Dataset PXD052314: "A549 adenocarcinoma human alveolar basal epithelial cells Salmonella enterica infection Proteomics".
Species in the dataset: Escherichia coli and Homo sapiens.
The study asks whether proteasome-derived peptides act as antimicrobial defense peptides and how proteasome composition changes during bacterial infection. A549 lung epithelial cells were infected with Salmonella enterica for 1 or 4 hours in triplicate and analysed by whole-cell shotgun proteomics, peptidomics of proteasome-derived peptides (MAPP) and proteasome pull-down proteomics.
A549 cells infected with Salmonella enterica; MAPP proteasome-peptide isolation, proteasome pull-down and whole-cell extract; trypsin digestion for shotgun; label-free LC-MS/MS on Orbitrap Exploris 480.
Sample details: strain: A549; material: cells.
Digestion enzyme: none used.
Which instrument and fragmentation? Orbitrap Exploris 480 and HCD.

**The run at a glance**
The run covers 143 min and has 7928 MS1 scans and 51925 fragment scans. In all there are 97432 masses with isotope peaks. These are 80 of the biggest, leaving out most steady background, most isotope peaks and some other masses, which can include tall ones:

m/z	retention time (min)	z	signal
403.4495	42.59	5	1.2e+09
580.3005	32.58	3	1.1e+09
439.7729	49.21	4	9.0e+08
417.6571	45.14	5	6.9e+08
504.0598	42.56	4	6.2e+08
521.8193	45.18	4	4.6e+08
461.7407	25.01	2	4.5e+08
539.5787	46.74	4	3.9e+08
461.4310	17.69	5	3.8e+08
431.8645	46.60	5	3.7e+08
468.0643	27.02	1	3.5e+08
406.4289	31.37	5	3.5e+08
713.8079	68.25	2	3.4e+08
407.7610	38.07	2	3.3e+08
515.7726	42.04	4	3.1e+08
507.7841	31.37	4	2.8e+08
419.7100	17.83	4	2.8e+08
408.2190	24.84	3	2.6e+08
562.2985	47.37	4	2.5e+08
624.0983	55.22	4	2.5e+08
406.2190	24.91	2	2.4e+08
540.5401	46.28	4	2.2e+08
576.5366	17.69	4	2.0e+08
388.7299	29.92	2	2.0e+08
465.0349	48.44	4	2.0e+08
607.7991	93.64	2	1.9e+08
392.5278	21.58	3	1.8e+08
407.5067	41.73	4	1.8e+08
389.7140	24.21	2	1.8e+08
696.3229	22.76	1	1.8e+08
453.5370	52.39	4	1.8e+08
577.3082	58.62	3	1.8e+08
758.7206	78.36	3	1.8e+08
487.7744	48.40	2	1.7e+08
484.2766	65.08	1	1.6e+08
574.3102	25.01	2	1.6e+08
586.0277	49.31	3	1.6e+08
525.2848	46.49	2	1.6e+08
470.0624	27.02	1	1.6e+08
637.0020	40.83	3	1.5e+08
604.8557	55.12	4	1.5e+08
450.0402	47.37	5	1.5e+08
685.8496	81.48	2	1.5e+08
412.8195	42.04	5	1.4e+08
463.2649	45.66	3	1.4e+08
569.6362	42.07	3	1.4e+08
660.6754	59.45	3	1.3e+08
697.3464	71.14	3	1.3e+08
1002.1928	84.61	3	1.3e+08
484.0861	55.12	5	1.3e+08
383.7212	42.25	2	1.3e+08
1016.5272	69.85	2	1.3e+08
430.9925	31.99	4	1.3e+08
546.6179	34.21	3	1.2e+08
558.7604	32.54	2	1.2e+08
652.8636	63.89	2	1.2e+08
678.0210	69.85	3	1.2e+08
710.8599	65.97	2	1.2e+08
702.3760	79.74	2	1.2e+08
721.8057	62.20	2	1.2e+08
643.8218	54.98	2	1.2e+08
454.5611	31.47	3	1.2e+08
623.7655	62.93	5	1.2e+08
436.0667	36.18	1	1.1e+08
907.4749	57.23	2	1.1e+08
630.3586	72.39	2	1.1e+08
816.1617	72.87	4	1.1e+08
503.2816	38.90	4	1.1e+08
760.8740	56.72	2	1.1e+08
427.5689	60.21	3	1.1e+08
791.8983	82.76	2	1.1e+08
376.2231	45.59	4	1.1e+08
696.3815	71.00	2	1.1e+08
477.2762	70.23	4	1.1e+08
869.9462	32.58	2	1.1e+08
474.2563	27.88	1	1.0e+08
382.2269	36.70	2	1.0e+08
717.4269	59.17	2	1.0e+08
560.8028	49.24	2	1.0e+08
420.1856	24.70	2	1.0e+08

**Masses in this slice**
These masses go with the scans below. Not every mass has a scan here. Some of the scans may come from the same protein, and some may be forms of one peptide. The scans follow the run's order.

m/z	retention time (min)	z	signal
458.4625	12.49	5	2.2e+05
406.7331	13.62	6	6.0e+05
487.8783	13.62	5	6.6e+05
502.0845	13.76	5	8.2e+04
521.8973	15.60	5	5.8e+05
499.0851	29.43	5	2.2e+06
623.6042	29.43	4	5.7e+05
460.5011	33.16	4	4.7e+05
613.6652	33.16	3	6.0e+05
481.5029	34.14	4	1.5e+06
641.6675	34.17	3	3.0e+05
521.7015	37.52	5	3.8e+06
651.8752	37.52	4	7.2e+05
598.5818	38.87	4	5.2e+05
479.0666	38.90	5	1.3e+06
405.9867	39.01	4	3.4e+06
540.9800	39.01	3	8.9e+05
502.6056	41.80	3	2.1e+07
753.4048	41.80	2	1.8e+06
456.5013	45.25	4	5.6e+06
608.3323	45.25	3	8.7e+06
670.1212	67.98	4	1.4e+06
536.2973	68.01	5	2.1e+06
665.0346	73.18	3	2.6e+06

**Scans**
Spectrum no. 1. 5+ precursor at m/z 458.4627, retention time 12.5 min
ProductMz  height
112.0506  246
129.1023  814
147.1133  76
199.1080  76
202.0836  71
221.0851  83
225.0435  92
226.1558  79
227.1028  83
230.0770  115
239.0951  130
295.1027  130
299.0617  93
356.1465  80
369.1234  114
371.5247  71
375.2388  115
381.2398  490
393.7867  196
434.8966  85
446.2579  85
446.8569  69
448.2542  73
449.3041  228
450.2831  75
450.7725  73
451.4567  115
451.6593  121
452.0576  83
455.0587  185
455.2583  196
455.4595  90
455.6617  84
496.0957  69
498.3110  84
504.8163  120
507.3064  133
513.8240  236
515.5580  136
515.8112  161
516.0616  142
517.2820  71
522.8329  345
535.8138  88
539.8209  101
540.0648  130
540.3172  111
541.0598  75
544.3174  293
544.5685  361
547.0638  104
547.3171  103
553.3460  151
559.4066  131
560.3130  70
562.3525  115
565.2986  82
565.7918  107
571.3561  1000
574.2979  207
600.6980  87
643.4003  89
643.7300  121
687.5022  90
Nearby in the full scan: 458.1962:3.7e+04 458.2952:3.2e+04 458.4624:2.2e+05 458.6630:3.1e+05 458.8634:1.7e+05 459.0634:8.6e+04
Fragment annotation: y1 +K 147.1133; y4 +KRK 559.4066; y5 +K 687.5022; y6++ +V 393.7867; y8++ +EE 522.8329; y9++ +P 571.3561; y9+++ 381.2398; y15+++ 600.6980; y16+++ +K 643.4003; b2 +ND 230.0770; b10++ 574.2979; y1-H2O 129.1023; y7-H2O++ 449.3041; y8-H2O++ 513.8240; y9-H2O++ 562.3525; b10-H2O++ 565.2986; a2 202.0836; prec-NH3^5 455.0587; internal PEE 356.1465; prec-NH3^5 iso1 455.2583; prec-NH3^5 iso2 455.4595; prec-NH3^5 iso3 455.6617; y16+++ iso1 643.7300
What it could be:
- NDMKVRKSSTPEEVKKRKK | 99%
From: Cofilin-1 (CFL1, P23528)

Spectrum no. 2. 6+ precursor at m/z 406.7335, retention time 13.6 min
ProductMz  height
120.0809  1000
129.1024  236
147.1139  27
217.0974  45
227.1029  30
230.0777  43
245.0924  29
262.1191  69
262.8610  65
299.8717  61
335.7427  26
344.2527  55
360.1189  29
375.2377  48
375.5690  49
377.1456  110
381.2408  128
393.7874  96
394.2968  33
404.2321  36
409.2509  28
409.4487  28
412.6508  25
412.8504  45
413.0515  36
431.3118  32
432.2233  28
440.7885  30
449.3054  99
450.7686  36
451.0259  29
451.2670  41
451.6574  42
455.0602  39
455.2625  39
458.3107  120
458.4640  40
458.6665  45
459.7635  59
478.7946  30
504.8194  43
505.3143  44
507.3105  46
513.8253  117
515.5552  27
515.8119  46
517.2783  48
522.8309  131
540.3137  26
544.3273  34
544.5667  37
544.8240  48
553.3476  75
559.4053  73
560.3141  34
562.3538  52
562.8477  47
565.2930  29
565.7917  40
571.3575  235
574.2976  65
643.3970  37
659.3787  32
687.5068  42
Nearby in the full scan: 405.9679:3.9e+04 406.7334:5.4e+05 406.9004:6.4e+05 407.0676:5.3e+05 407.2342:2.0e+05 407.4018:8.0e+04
Compared with scan 1, this peptide measures about 147.08 Da heavier. Shared peaks include that scan's y1, y4, y5, y6++, y8++, y9++, y9+++ and y16+++.
Fragment annotation: y1 +K 147.1139; y3 +RK 431.3118; y4 +K 559.4053; y5 +K 687.5068; y5++ 344.2527; y6++ +V 393.7874; y6+++ 262.8610; y7++ +E 458.3107; y8++ +E 522.8309; y9++ +P 571.3575; y9+++ 381.2408; y16+++ 643.3970; b2 +FN 262.1191; b3 +D 377.1456; b11+++ 432.2233; y1-H2O 129.1024; y5-NH3++ 335.7427; y7-H2O++ 449.3054; y8-H2O++ 513.8253; y9-H2O++ 562.3538; y9-NH3++ 562.8477; b2-NH3 245.0924; b3-NH3 360.1189; internal PE 227.1029; internal ND 230.0777; immonium F 120.0809
What it could be:
- FNDMKVRKSSTPEEVKKRKK | 99%
From: Cofilin-1 (CFL1, P23528)

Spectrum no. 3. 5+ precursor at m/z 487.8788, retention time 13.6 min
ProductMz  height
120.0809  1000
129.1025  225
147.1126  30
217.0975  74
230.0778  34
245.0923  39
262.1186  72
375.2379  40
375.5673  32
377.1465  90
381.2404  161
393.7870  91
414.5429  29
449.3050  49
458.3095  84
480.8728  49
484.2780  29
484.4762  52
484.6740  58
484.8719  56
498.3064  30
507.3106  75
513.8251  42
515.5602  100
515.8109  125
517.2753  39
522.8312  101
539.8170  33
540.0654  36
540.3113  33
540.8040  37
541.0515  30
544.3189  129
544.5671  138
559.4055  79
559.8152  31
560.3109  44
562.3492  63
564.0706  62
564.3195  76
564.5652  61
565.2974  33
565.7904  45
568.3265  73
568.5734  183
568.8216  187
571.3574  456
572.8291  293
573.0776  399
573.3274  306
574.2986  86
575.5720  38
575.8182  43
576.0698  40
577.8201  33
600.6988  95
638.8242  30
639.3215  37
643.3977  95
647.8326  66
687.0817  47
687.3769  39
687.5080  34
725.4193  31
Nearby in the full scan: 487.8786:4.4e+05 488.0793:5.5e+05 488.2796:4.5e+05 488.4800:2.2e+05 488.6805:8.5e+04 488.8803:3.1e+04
Same neutral mass as scan 2, in a different charge state and at about the same time. Shared peaks include scan 2's y1, y4, y6++, y7++, y8++, y9++, y9+++ and y16+++.
Fragment annotation: y1 +K 147.1126; y4 +KRK 559.4055; y6++ +VK 393.7870; y7++ +E 458.3095; y8++ +E 522.8312; y9++ +P 571.3574; y9+++ 381.2404; y15+++ 600.6988; y16+++ +K 643.3977; y17+++ +M 687.0817; y18+++ +D 725.4193; b2 +FN 262.1186; b3 +D 377.1465; b11++ 647.8326; y1-H2O 129.1025; y7-H2O++ 449.3050; y8-H2O++ 513.8251; y9-H2O++ 562.3492; b2-NH3 245.0923; b11-H2O++ 638.8242; b11-NH3++ 639.3215; prec-H2O^5 484.2780; prec-NH3^5 484.4762; internal ND 230.0778; immonium F 120.0809; prec-NH3^5 iso1 484.6740; prec-NH3^5 iso2 484.8719
What it could be:
- FNDMKVRKSSTPEEVKKRKK | 99%
From: Cofilin-1 (CFL1, P23528)

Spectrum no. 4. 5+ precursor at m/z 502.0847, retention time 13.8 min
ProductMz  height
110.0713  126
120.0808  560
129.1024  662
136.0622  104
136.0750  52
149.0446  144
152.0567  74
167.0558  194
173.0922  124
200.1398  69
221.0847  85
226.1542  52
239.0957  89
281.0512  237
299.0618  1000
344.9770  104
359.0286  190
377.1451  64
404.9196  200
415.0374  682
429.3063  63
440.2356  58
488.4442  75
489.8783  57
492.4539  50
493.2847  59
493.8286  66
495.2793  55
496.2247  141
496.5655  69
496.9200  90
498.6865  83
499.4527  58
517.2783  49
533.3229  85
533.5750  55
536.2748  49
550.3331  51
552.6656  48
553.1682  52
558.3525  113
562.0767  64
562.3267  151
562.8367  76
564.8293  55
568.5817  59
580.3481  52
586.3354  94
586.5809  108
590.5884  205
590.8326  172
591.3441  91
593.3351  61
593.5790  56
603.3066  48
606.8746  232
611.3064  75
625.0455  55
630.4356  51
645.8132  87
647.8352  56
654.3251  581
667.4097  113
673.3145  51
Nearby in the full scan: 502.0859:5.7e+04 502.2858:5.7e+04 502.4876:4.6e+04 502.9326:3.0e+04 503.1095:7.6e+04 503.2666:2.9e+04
Against scan 3, this peptide measures about 71.03 Da heavier. Shared peaks include scan 3's b3 and b11++. Moved by the same mass, divided by the ion's charge: scan 3's y4 to 630.4356 (y5 here), y6++ to 429.3063 (y7++ here), y7++ to 493.8286 (y8++ here), y8++ to 558.3525 (y9++ here), y9++ to 606.8746 (y10++ here).
Fragment annotation: y5 630.4356; y7++ +VK 429.3063; y8++ +E 493.8286; y9++ +E 558.3525; y10++ +P 606.8746; y10+++ 404.9196; b3 +FND 377.1451; b11++ 647.8352; y2-H2O 200.1398; prec-NH3^5 498.6865; immonium F 120.0808
What it could be:
- FNDMKVRKSSTPEEVKKRKKA | 90%
From: Cofilin-1 (CFL1, P23528)

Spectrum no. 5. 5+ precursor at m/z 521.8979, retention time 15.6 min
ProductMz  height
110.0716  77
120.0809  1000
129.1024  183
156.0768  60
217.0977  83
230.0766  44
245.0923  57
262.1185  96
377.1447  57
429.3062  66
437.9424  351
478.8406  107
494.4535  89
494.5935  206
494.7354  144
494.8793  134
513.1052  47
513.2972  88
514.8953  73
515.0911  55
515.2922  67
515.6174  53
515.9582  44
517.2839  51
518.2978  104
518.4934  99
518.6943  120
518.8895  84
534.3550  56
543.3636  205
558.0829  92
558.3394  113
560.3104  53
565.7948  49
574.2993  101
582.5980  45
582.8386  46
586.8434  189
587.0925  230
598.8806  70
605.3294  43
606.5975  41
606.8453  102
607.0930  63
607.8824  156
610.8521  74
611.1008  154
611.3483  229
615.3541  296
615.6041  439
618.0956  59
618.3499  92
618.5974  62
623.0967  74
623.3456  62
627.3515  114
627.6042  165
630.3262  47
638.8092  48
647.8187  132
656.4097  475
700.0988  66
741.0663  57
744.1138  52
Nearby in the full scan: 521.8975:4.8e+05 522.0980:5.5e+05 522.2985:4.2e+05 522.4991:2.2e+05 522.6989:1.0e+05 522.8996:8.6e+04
Against scan 4, this peptide measures about 99.07 Da heavier. Shared peaks include that scan's b3. Shifted by that mass, divided by the ion's charge: that scan's y7++ to 478.8406 (y8++ here), y8++ to 543.3636 (y9++ here), y9++ to 607.8824 (y10++ here), y10++ to 656.4097 (y11++ here), y10+++ to 437.9424 (y11+++ here).
Fragment annotation: y7++ 429.3062; y8++ +V 478.8406; y9++ +E 543.3636; y10++ +E 607.8824; y11++ +P 656.4097; y11+++ 437.9424; y18+++ 700.0988; b2 +FN 262.1185; b3 +D 377.1447; y9-H2O++ 534.3550; y10-H2O++ 598.8806; b2-NH3 245.0923; prec-H2O^5 518.2978; prec-NH3^5 518.4934; immonium F 120.0809; prec-NH3^5 iso1 518.6943
What it could be:
- FNDMKVRKSSTPEEVKKRKKAV | 90%
From: Cofilin-1 (CFL1, P23528)

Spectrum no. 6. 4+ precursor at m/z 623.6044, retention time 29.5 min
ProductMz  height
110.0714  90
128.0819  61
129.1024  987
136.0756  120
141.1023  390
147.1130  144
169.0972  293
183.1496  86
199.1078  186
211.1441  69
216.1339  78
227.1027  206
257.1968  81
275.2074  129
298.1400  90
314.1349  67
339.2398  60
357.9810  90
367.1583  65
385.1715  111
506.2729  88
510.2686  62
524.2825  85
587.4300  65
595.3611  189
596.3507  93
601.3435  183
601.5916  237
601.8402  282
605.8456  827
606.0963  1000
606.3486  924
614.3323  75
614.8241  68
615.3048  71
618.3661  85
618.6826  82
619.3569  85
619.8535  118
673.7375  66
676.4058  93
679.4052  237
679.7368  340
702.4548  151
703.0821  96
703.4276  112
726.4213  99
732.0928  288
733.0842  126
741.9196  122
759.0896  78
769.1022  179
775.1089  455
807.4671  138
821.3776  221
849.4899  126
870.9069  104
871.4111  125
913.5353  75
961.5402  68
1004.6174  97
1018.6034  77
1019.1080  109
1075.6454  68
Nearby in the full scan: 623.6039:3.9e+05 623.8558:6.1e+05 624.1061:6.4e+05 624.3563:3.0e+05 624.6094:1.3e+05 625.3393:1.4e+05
Fragment annotation: y1 +K 147.1130; y2 +K 275.2074; y5 +AIK 587.4300; y6 +D 702.4548; y9 +SSK 1004.6174; y10 +A 1075.6454; y11++ +Y 619.8535; y12++ +I 676.4058; y13++ +M 741.9196; y15++ +SK 849.4899; y16++ +K 913.5353; y18++ +PL 1018.6034; y18+++ 679.4052; y19+++ +A 703.0821; y20+++ +S 732.0928; y21+++ +E 775.1089; y22+++ +P 807.4671; y22++++ 605.8456; b2 +AP 169.0972; b3 +E 298.1400; b4 +S 385.1715; y1-H2O 129.1024; y2-H2O 257.1968; b4-H2O 367.1583; a2 141.1023; prec-NH3++++ 619.3569; internal PES 314.1349; internal PLK 339.2398; immonium Y 136.0756; y22++++ iso1 606.0963; y22++++ iso2 606.3486; y18+++ iso1 679.7368; y18++ iso1 1019.1080
What it could be:
- APESAPLKSKMIYASSKDAIKKK | 99%
From: Cofilin-1 (CFL1, P23528) (or a close relative)

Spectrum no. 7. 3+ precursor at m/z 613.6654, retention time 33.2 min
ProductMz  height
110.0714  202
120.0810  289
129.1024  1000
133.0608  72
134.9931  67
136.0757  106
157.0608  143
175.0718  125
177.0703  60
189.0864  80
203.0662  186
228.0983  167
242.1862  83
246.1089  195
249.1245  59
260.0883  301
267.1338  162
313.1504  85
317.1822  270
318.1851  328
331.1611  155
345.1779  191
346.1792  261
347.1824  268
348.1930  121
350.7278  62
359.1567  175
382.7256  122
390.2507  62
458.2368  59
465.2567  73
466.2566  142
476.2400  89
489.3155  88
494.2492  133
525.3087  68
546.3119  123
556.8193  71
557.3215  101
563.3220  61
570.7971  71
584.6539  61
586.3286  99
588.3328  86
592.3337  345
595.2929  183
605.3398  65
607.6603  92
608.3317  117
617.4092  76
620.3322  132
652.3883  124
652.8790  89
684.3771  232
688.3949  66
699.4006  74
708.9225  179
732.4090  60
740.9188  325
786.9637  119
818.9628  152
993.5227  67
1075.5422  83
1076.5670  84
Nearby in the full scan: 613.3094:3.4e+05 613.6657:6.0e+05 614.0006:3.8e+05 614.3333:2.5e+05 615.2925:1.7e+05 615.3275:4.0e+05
Fragment annotation: y3 +RKS 390.2507; y4 +V 489.3155; y5 +K 617.4092; y6++ +M(+15.99) 382.7256; y8 +ND 993.5227; y9++ +F 570.7971; y10++ +V 620.3322; y11++ +K 684.3771; y12++ +I 740.9188; y14++ +GV 818.9628; y14+++ 546.3119; y15+++ +D 584.6539; b2 +SD 203.0662; b3 +G 260.0883; b4 +V 359.1567; b7 +IKV 699.4006; b10 +FND 1075.5422; y6-CH4SO++ 350.7278; y10-CH4SO++ 588.3328; y12-CH4SO++ 708.9225; y12-NH3++ 732.4090; y14-CH4SO++ 786.9637; a2 175.0718; a4 331.1611; prec-CH4SO+++ 592.3337; prec-H2O+++ 607.6603; immonium F 120.0810
What it could be:
- SDGVIKVFNDM(+15.99)KVRKS | 99%
From: Cofilin-1 (CFL1, P23528)

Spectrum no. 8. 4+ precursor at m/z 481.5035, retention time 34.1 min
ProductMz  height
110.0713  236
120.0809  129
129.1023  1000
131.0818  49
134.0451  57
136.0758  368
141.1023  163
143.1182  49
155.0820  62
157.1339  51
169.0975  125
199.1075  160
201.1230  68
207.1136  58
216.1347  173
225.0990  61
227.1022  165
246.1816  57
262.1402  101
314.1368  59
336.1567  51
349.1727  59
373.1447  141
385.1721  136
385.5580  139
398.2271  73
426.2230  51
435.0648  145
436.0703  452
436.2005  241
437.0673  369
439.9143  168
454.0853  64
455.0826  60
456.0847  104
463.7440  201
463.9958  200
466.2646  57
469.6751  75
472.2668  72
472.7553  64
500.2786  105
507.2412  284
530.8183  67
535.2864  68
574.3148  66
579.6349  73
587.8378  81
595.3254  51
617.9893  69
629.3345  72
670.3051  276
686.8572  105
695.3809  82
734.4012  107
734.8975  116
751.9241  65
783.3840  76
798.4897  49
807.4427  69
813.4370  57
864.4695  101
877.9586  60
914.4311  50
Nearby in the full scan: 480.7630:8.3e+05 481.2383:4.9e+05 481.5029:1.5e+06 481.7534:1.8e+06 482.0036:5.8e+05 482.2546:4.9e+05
Against scan 6, the neutral mass is about 568.40 Da lighter. The peaks in common include that scan's b2 and b4. Moved by the same mass, divided by the ion's charge: scan 6's y10 to 507.2412 (y5 here), y16++ to 629.3345 (y11++ here), y18++ to 734.4012 (y13++ here), y22+++ to 617.9893 (y17+++ here), y22++++ to 463.7440 (y17++++ here).
Fragment annotation: y1 +D 134.0451; y2 +K 262.1402; y3 +S 349.1727; y4 +S 436.2005; y5 +A 507.2412; y6 +Y 670.3051; y7 +I 783.3840; y8 +M 914.4311; y11++ +KSK 629.3345; y13++ +PL 734.4012; y15++ +SA 813.4370; y16++ +E 877.9586; y17+++ +P 617.9893; y17++++ 463.7440; b2 +AP 169.0975; b4 +ES 385.1721; a2 141.1023; internal PES 314.1368; immonium Y 136.0758; y17++++ iso1 463.9958; y13++ iso1 734.8975
What it could be:
- APESAPLKSKMIYASSKD | 99%
From: Cofilin-1 (CFL1, P23528) (or a close relative)

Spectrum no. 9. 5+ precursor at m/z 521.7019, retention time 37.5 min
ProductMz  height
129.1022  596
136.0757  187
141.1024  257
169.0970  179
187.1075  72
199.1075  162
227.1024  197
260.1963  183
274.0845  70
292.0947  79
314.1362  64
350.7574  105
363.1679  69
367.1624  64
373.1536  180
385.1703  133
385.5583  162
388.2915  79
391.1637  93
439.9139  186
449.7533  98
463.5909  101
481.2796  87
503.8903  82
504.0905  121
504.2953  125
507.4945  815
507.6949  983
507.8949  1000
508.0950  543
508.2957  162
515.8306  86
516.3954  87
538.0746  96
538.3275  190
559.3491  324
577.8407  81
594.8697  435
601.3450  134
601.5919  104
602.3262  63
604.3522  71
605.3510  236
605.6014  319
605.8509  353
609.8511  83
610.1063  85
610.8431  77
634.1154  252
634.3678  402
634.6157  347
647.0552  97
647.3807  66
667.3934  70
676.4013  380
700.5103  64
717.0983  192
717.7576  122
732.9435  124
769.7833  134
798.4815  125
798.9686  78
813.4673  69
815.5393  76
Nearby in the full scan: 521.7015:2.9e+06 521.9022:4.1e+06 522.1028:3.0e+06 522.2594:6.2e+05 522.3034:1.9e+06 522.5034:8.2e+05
Relative to scan 6, this peptide measures about 113.08 Da heavier. The peaks in common include scan 6's b2 and b4. Shifted by that mass, divided by the ion's charge: that scan's y1 to 260.1963 (y2 here), y2 to 388.2915 (y3 here), y5 to 700.5103 (y6 here), y6 to 815.5393 (y7 here), y11++ to 676.4013 (y12++ here).
Fragment annotation: y2 +KL 260.1963; y3 +K 388.2915; y6 +AIK 700.5103; y6++ 350.7574; y7 +D 815.5393; y9++ +SK 515.8306; y10++ +S 559.3491; y11++ +A 594.8697; y12++ +Y 676.4013; y13++ +I 732.9435; y16+++ +SKM 604.3522; y17+++ +K 647.0552; y19+++ +PL 717.0983; y21+++ +SA 769.7833; y23^5 +PE 507.4945; b2 +AP 169.0970; b4 +ES 385.1703; y12-H2O++ 667.3934; b4-H2O 367.1624; a2 141.1024; internal PES 314.1362; immonium Y 136.0757; y23^5 iso1 507.6949; y23^5 iso2 507.8949; y23^5 iso3 508.0950
What it could be:
- APESAPLKSKMIYASSKDAIKKKL | 99%
From: Cofilin-1 (CFL1, P23528)

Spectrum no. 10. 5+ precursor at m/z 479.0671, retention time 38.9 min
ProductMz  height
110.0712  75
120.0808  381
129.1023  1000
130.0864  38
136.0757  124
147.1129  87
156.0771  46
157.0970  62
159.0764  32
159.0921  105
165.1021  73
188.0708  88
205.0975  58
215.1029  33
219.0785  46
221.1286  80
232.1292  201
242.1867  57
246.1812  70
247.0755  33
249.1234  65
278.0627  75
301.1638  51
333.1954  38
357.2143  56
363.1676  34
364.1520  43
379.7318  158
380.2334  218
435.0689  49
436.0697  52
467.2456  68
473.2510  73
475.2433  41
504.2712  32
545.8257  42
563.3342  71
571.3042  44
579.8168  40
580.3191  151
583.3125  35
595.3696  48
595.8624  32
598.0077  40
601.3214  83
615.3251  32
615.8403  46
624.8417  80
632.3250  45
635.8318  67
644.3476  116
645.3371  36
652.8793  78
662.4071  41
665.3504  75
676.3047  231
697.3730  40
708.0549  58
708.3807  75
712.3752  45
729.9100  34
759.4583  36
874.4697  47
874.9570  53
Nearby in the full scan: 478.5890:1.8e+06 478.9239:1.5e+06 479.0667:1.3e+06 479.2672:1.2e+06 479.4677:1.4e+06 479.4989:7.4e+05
Fragment annotation: y1 +K 147.1129; y2 +V 246.1812; y4 +EE 504.2712; y5 +P 601.3214; y5++ 301.1638; y15+++ 583.3125; y16+++ +F 632.3250; y17+++ +V 665.3504; y18+++ +K 708.0549; b2 +GV 157.0970; b7++ 379.7318; y1-NH3 130.0864; y3-H2O 357.2143; a2 129.1023; a3 242.1867; internal DM-CO 219.0785; internal DM 247.0755; immonium F 120.0808
What it could be:
- GVIKVFNDMKVRKSSTPEEVK | 99%
From: Cofilin-1 (CFL1, P23528)

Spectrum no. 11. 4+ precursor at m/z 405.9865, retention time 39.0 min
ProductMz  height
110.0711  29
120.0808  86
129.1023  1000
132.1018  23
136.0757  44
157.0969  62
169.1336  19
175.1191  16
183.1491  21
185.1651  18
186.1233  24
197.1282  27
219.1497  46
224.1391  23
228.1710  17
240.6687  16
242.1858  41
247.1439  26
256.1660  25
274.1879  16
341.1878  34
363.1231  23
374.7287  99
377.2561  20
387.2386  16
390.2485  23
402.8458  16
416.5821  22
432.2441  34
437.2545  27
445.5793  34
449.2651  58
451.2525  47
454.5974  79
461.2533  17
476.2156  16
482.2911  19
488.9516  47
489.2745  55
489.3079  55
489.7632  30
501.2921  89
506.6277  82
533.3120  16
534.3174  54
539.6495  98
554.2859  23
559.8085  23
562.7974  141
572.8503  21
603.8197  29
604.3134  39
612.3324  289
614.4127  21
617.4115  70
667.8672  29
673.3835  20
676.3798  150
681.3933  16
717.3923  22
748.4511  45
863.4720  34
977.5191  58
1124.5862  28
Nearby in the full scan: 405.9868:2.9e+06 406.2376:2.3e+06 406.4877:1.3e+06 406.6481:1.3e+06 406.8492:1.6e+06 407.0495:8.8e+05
Against scan 7, this peptide measures about 218.06 Da lighter. The peaks in common include that scan's y3, y4 and y5.
Fragment annotation: y3 +RKS 390.2485; y4 +V 489.3079; y5 +K 617.4115; y6 +M 748.4511; y6++ 374.7287; y7 +D 863.4720; y7++ 432.2441; y8 +N 977.5191; y9 +F 1124.5862; y9++ 562.7974; y10++ +V 612.3324; y11++ +K 676.3798; y11+++ 451.2525; y12+++ +I 488.9516; b2 +GV 157.0969; y9-NH3++ 554.2859; y10-NH3++ 603.8197; y11-NH3++ 667.8672; a2 129.1023; a3 242.1858; internal VF-CO 219.1497; internal KV 228.1710; internal VF 247.1439; internal VFND 476.2156; immonium F 120.0808
What it could be:
- GVIKVFNDMKVRKS | 99%
From: Cofilin-1 (CFL1, P23528)

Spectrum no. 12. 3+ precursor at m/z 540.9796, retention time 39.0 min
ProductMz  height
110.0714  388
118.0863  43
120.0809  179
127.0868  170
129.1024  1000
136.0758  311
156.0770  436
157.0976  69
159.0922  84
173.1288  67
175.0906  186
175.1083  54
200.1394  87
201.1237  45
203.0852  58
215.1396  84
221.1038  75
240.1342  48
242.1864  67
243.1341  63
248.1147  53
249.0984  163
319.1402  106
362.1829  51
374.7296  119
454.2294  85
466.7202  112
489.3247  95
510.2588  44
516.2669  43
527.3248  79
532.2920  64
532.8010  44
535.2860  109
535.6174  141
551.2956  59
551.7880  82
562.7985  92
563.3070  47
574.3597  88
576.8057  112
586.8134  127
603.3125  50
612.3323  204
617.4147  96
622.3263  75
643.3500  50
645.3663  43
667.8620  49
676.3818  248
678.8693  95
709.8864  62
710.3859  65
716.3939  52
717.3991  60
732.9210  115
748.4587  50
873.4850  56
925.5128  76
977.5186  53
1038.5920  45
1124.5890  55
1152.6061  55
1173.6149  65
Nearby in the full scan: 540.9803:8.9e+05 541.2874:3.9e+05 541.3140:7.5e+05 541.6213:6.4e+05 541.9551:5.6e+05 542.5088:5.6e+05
Same neutral mass as scan 11, at another charge and at about the same time. Recurring here: that scan's y5, y6, y6++, y8, y9, y9++, y10++ and y11++.
Fragment annotation: y5 617.4147; y6 +M 748.4587; y6++ 374.7296; y8 +ND 977.5186; y9 +F 1124.5890; y9++ 562.7985; y10++ +V 612.3323; y11++ +K 676.3818; y12++ +I 732.9210; b2 +GV 157.0976; b8 873.4850; y11-NH3++ 667.8620; a2 129.1024; a3 242.1864; immonium F 120.0809
What it could be:
- GVIKVFNDMKVRKS | 99%
From: Cofilin-1 (CFL1, P23528)

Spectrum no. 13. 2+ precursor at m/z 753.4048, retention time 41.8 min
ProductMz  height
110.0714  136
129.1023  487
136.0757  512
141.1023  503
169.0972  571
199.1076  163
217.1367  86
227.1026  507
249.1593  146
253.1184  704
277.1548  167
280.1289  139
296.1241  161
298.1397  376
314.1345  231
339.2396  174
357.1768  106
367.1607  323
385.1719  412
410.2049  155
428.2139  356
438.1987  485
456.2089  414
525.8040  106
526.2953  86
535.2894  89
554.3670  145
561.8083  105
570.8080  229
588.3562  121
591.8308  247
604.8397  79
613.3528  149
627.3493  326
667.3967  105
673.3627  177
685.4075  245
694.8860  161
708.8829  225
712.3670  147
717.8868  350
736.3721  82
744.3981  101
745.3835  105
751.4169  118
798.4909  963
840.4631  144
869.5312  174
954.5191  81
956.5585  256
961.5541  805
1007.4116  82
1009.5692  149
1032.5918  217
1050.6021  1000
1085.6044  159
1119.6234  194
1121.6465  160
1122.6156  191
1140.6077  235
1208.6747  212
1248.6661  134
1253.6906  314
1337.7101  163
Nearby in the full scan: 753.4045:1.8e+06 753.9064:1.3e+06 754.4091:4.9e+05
Relative to scan 8, the neutral mass is about 417.19 Da lighter. The peaks in common include that scan's b2 and b4. Moved by the same mass, divided by the ion's charge: that scan's y6 to 253.1184 (y2 here), y13++ to 525.8040 (y9++ here), y15++ to 604.8397 (y11++ here).
Fragment annotation: y2 +YA 253.1184; y6 712.3670; y7 +K 840.4631; y9 +PL 1050.6021; y9++ 525.8040; y10 +A 1121.6465; y11 +S 1208.6747; y11++ 604.8397; y12 +E 1337.7101; y13++ +P 717.8868; b2 +AP 169.0972; b3 +E 298.1397; b4 +S 385.1719; b5 +A 456.2089; b10 1009.5692; b11 +M 1140.6077; b11++ 570.8080; b12 +I 1253.6906; b12++ 627.3493; b13++ +Y 708.8829; y9-H2O 1032.5918; b3-H2O 280.1289; b4-H2O 367.1607; b5-H2O 438.1987; b11-H2O++ 561.8083; a2 141.1023; a4 357.1768; a5 428.2139; prec-H2O++ 744.3981; internal PE-CO 199.1076; internal PE 227.1026; internal IY-CO 249.1593; internal IY 277.1548; internal PES-H2O 296.1241; internal PES 314.1345; internal PLK 339.2396; internal PLKSK 554.3670; internal PLKSKM 685.4075; immonium Y 136.0757
What it could be:
- APESAPLKSKMIYA | 99%
From: Cofilin-1 (CFL1, P23528) (or a close relative)

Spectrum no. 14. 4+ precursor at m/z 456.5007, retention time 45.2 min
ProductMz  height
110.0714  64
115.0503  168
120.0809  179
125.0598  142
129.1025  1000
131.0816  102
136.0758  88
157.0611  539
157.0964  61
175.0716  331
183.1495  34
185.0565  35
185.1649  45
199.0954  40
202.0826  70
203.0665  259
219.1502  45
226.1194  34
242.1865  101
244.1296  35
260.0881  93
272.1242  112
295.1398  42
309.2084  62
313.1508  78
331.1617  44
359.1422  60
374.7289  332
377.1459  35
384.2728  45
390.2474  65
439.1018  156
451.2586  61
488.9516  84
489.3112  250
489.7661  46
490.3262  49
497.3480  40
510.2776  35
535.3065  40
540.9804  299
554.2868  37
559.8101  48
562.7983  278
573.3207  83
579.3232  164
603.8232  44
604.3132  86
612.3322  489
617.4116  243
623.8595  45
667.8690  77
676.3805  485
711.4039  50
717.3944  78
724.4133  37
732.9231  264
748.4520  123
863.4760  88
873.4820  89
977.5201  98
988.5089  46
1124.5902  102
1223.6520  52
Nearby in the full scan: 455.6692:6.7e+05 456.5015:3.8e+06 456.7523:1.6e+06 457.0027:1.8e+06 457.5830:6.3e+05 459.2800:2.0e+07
Against scan 7, the neutral mass is about 16.00 Da lighter. Shared peaks include scan 7's b2, b3, y3, y4 and y5. Moved by the same mass, divided by the ion's charge: scan 7's y6++ to 374.7289, y8 to 977.5201, y9++ to 562.7983, y10++ to 612.3322, y11++ to 676.3805.
Fragment annotation: y3 +RKS 390.2474; y4 +V 489.3112; y5 +K 617.4116; y5++ 309.2084; y6 +M 748.4520; y6++ 374.7289; y7 +D 863.4760; y8 +N 977.5201; y9 +F 1124.5902; y9++ 562.7983; y10 +V 1223.6520; y10++ 612.3322; y11++ +K 676.3805; y11+++ 451.2586; y12++ +I 732.9231; y12+++ 488.9516; y14+++ +GV 540.9804; y15+++ +D 579.3232; b2 +SD 203.0665; b3 +G 260.0881; b15+++ 573.3207; y9-NH3++ 554.2868; y10-NH3++ 603.8232; y11-NH3++ 667.8690; y12-NH3++ 724.4133; b2-H2O 185.0565; a2 175.0716; internal GV-CO 129.1025; internal GV 157.0964; internal IK 242.1865; internal DGV 272.1242; internal FND 377.1459; internal KVR 384.2728; immonium F 120.0809
What it could be:
- SDGVIKVFNDMKVRKS | 99%
From: Cofilin-1 (CFL1, P23528)

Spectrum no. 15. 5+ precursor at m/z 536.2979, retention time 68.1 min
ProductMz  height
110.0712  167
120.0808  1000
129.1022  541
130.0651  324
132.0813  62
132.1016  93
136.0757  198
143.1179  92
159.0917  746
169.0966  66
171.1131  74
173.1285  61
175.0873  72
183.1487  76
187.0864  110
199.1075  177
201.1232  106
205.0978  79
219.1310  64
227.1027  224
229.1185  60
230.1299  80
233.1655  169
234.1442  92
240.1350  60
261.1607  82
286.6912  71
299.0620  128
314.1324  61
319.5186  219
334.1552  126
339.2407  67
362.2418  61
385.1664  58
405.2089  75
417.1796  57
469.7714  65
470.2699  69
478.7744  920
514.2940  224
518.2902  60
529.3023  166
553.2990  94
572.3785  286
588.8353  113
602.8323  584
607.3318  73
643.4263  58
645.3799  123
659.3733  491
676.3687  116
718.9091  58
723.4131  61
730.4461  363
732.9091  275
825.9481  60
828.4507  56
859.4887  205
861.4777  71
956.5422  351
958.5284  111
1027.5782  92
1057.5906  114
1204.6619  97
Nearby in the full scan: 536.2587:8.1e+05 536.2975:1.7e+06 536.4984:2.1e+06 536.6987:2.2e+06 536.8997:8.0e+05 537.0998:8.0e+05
Fragment annotation: y2 +SK 234.1442; y3 +K 362.2418; y5 +PL 572.3785; y5++ 286.6912; y7 +SA 730.4461; y8 +E 859.4887; y9 +P 956.5422; y9++ 478.7744; y9+++ 319.5186; y10 +A 1027.5782; y10++ 514.2940; y11++ +W 607.3318; b8 958.5284; b9 +V 1057.5906; b9++ 529.3023; b10 +F 1204.6619; b10++ 602.8323; b11++ +I 659.3733; b12++ +F 732.9091; b13++ +W 825.9481; b14++ +A 861.4777; y1-H2O 129.1022; y9-H2O++ 469.7714; b2-H2O 240.1350; internal AP 169.0966; internal PE-CO 199.1075; internal DL-CO 201.1232; internal PE 227.1027; internal DL 229.1185; internal FI-CO 233.1655; internal FI 261.1607; internal PES 314.1324; internal FW 334.1552; internal PLK 339.2407; immonium F 120.0808; immonium W 159.0917; y9-H2O++ iso1 470.2699
What it could be:
- KESKKEDLVFIFWAPESAPLKSK | 99%
From: Cofilin-1 (CFL1, P23528) (or a close relative)

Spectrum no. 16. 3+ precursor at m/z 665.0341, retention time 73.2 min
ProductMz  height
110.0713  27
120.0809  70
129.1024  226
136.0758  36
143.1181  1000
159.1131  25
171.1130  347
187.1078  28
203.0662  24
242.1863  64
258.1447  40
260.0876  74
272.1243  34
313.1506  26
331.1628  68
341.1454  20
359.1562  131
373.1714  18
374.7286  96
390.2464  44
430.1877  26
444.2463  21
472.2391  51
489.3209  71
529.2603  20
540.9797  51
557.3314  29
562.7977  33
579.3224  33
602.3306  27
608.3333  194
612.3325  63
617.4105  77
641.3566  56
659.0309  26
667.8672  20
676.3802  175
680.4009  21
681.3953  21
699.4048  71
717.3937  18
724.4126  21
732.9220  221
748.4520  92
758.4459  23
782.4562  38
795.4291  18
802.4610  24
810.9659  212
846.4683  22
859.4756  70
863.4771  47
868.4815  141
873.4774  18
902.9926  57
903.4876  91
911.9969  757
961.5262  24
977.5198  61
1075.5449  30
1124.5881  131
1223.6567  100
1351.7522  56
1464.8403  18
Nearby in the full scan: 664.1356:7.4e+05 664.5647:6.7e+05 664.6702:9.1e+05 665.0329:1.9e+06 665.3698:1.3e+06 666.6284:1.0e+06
Compared with scan 14, the neutral mass is about 170.11 Da heavier. Shared peaks include that scan's y8, y9, y9++, y10, y10++, y11++, y12++ and y15+++. Moved by the same mass: scan 14's b2 to 373.1714 (b4 here).
Fragment annotation: y3 +RKS 390.2464; y5 +KV 617.4105; y6 +M 748.4520; y6++ 374.7286; y7 +D 863.4771; y8 +N 977.5198; y9 +F 1124.5881; y9++ 562.7977; y10 +V 1223.6567; y10++ 612.3325; y11 +K 1351.7522; y11++ 676.3802; y12 +I 1464.8403; y12++ 732.9220; y13++ +V 782.4562; y14++ +G 810.9659; y15++ +D 868.4815; y15+++ 579.3224; y16++ +S 911.9969; y16+++ 608.3333; y17++ +V 961.5262; y17+++ 641.3566; b2 +AV 171.1130; b3 +S 258.1447; b4 +D 373.1714; b6 +GV 529.2603; y11-NH3++ 667.8672; y12-NH3++ 724.4126; y14-NH3++ 802.4610; y15-H2O++ 859.4756; y16-H2O++ 902.9926; y16-NH3++ 903.4876; a2 143.1181; prec-H2O+++ 659.0309; internal VS-CO 159.1131; internal VS 187.1078; internal SD 203.0662; internal IK 242.1863; internal SDG 260.0876; internal DGV 272.1243; internal VSDG 359.1562; immonium F 120.0809
What it could be:
- AVSDGVIKVFNDMKVRKS | 99%
From: Cofilin-1 (CFL1, P23528)

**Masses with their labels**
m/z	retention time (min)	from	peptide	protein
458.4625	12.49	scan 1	NDMKVRKSSTPEEVKKRKK	CFL1
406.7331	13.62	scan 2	FNDMKVRKSSTPEEVKKRKK	CFL1
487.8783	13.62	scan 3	FNDMKVRKSSTPEEVKKRKK	CFL1
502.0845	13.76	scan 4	FNDMKVRKSSTPEEVKKRKKA	CFL1
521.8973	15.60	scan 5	FNDMKVRKSSTPEEVKKRKKAV	CFL1
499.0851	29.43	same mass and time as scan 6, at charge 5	APESAPLKSKMIYASSKDAIKKK	CFL1 (or a close relative)
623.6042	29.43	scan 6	APESAPLKSKMIYASSKDAIKKK	CFL1 (or a close relative)
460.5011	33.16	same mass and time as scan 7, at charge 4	SDGVIKVFNDM(+15.99)KVRKS	CFL1
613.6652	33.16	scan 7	SDGVIKVFNDM(+15.99)KVRKS	CFL1
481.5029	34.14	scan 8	APESAPLKSKMIYASSKD	CFL1 (or a close relative)
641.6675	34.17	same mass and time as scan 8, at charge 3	APESAPLKSKMIYASSKD	CFL1 (or a close relative)
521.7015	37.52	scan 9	APESAPLKSKMIYASSKDAIKKKL	CFL1
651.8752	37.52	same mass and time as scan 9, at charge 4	APESAPLKSKMIYASSKDAIKKKL	CFL1
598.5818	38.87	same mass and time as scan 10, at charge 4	GVIKVFNDMKVRKSSTPEEVK	CFL1
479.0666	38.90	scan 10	GVIKVFNDMKVRKSSTPEEVK	CFL1
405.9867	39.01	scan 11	GVIKVFNDMKVRKS	CFL1
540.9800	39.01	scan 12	GVIKVFNDMKVRKS	CFL1
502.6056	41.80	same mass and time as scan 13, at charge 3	APESAPLKSKMIYA	CFL1 (or a close relative)
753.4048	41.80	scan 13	APESAPLKSKMIYA	CFL1 (or a close relative)
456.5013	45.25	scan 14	SDGVIKVFNDMKVRKS	CFL1
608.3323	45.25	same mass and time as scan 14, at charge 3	SDGVIKVFNDMKVRKS	CFL1
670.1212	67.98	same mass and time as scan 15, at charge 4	KESKKEDLVFIFWAPESAPLKSK	CFL1 (or a close relative)
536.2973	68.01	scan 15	KESKKEDLVFIFWAPESAPLKSK	CFL1 (or a close relative)
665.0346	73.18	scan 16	AVSDGVIKVFNDMKVRKS	CFL1

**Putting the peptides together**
- Scans 1, 2, 3, 4, 5, 6, 7, 8, 9, 10, 11, 12, 13, 14, 15 and 16: 13 peptides of Cofilin-1 (CFL1, P23528). These scans cover residues 6-36 and 92-128 of its 166 residues. 4 of the peptides could also come from a close relative.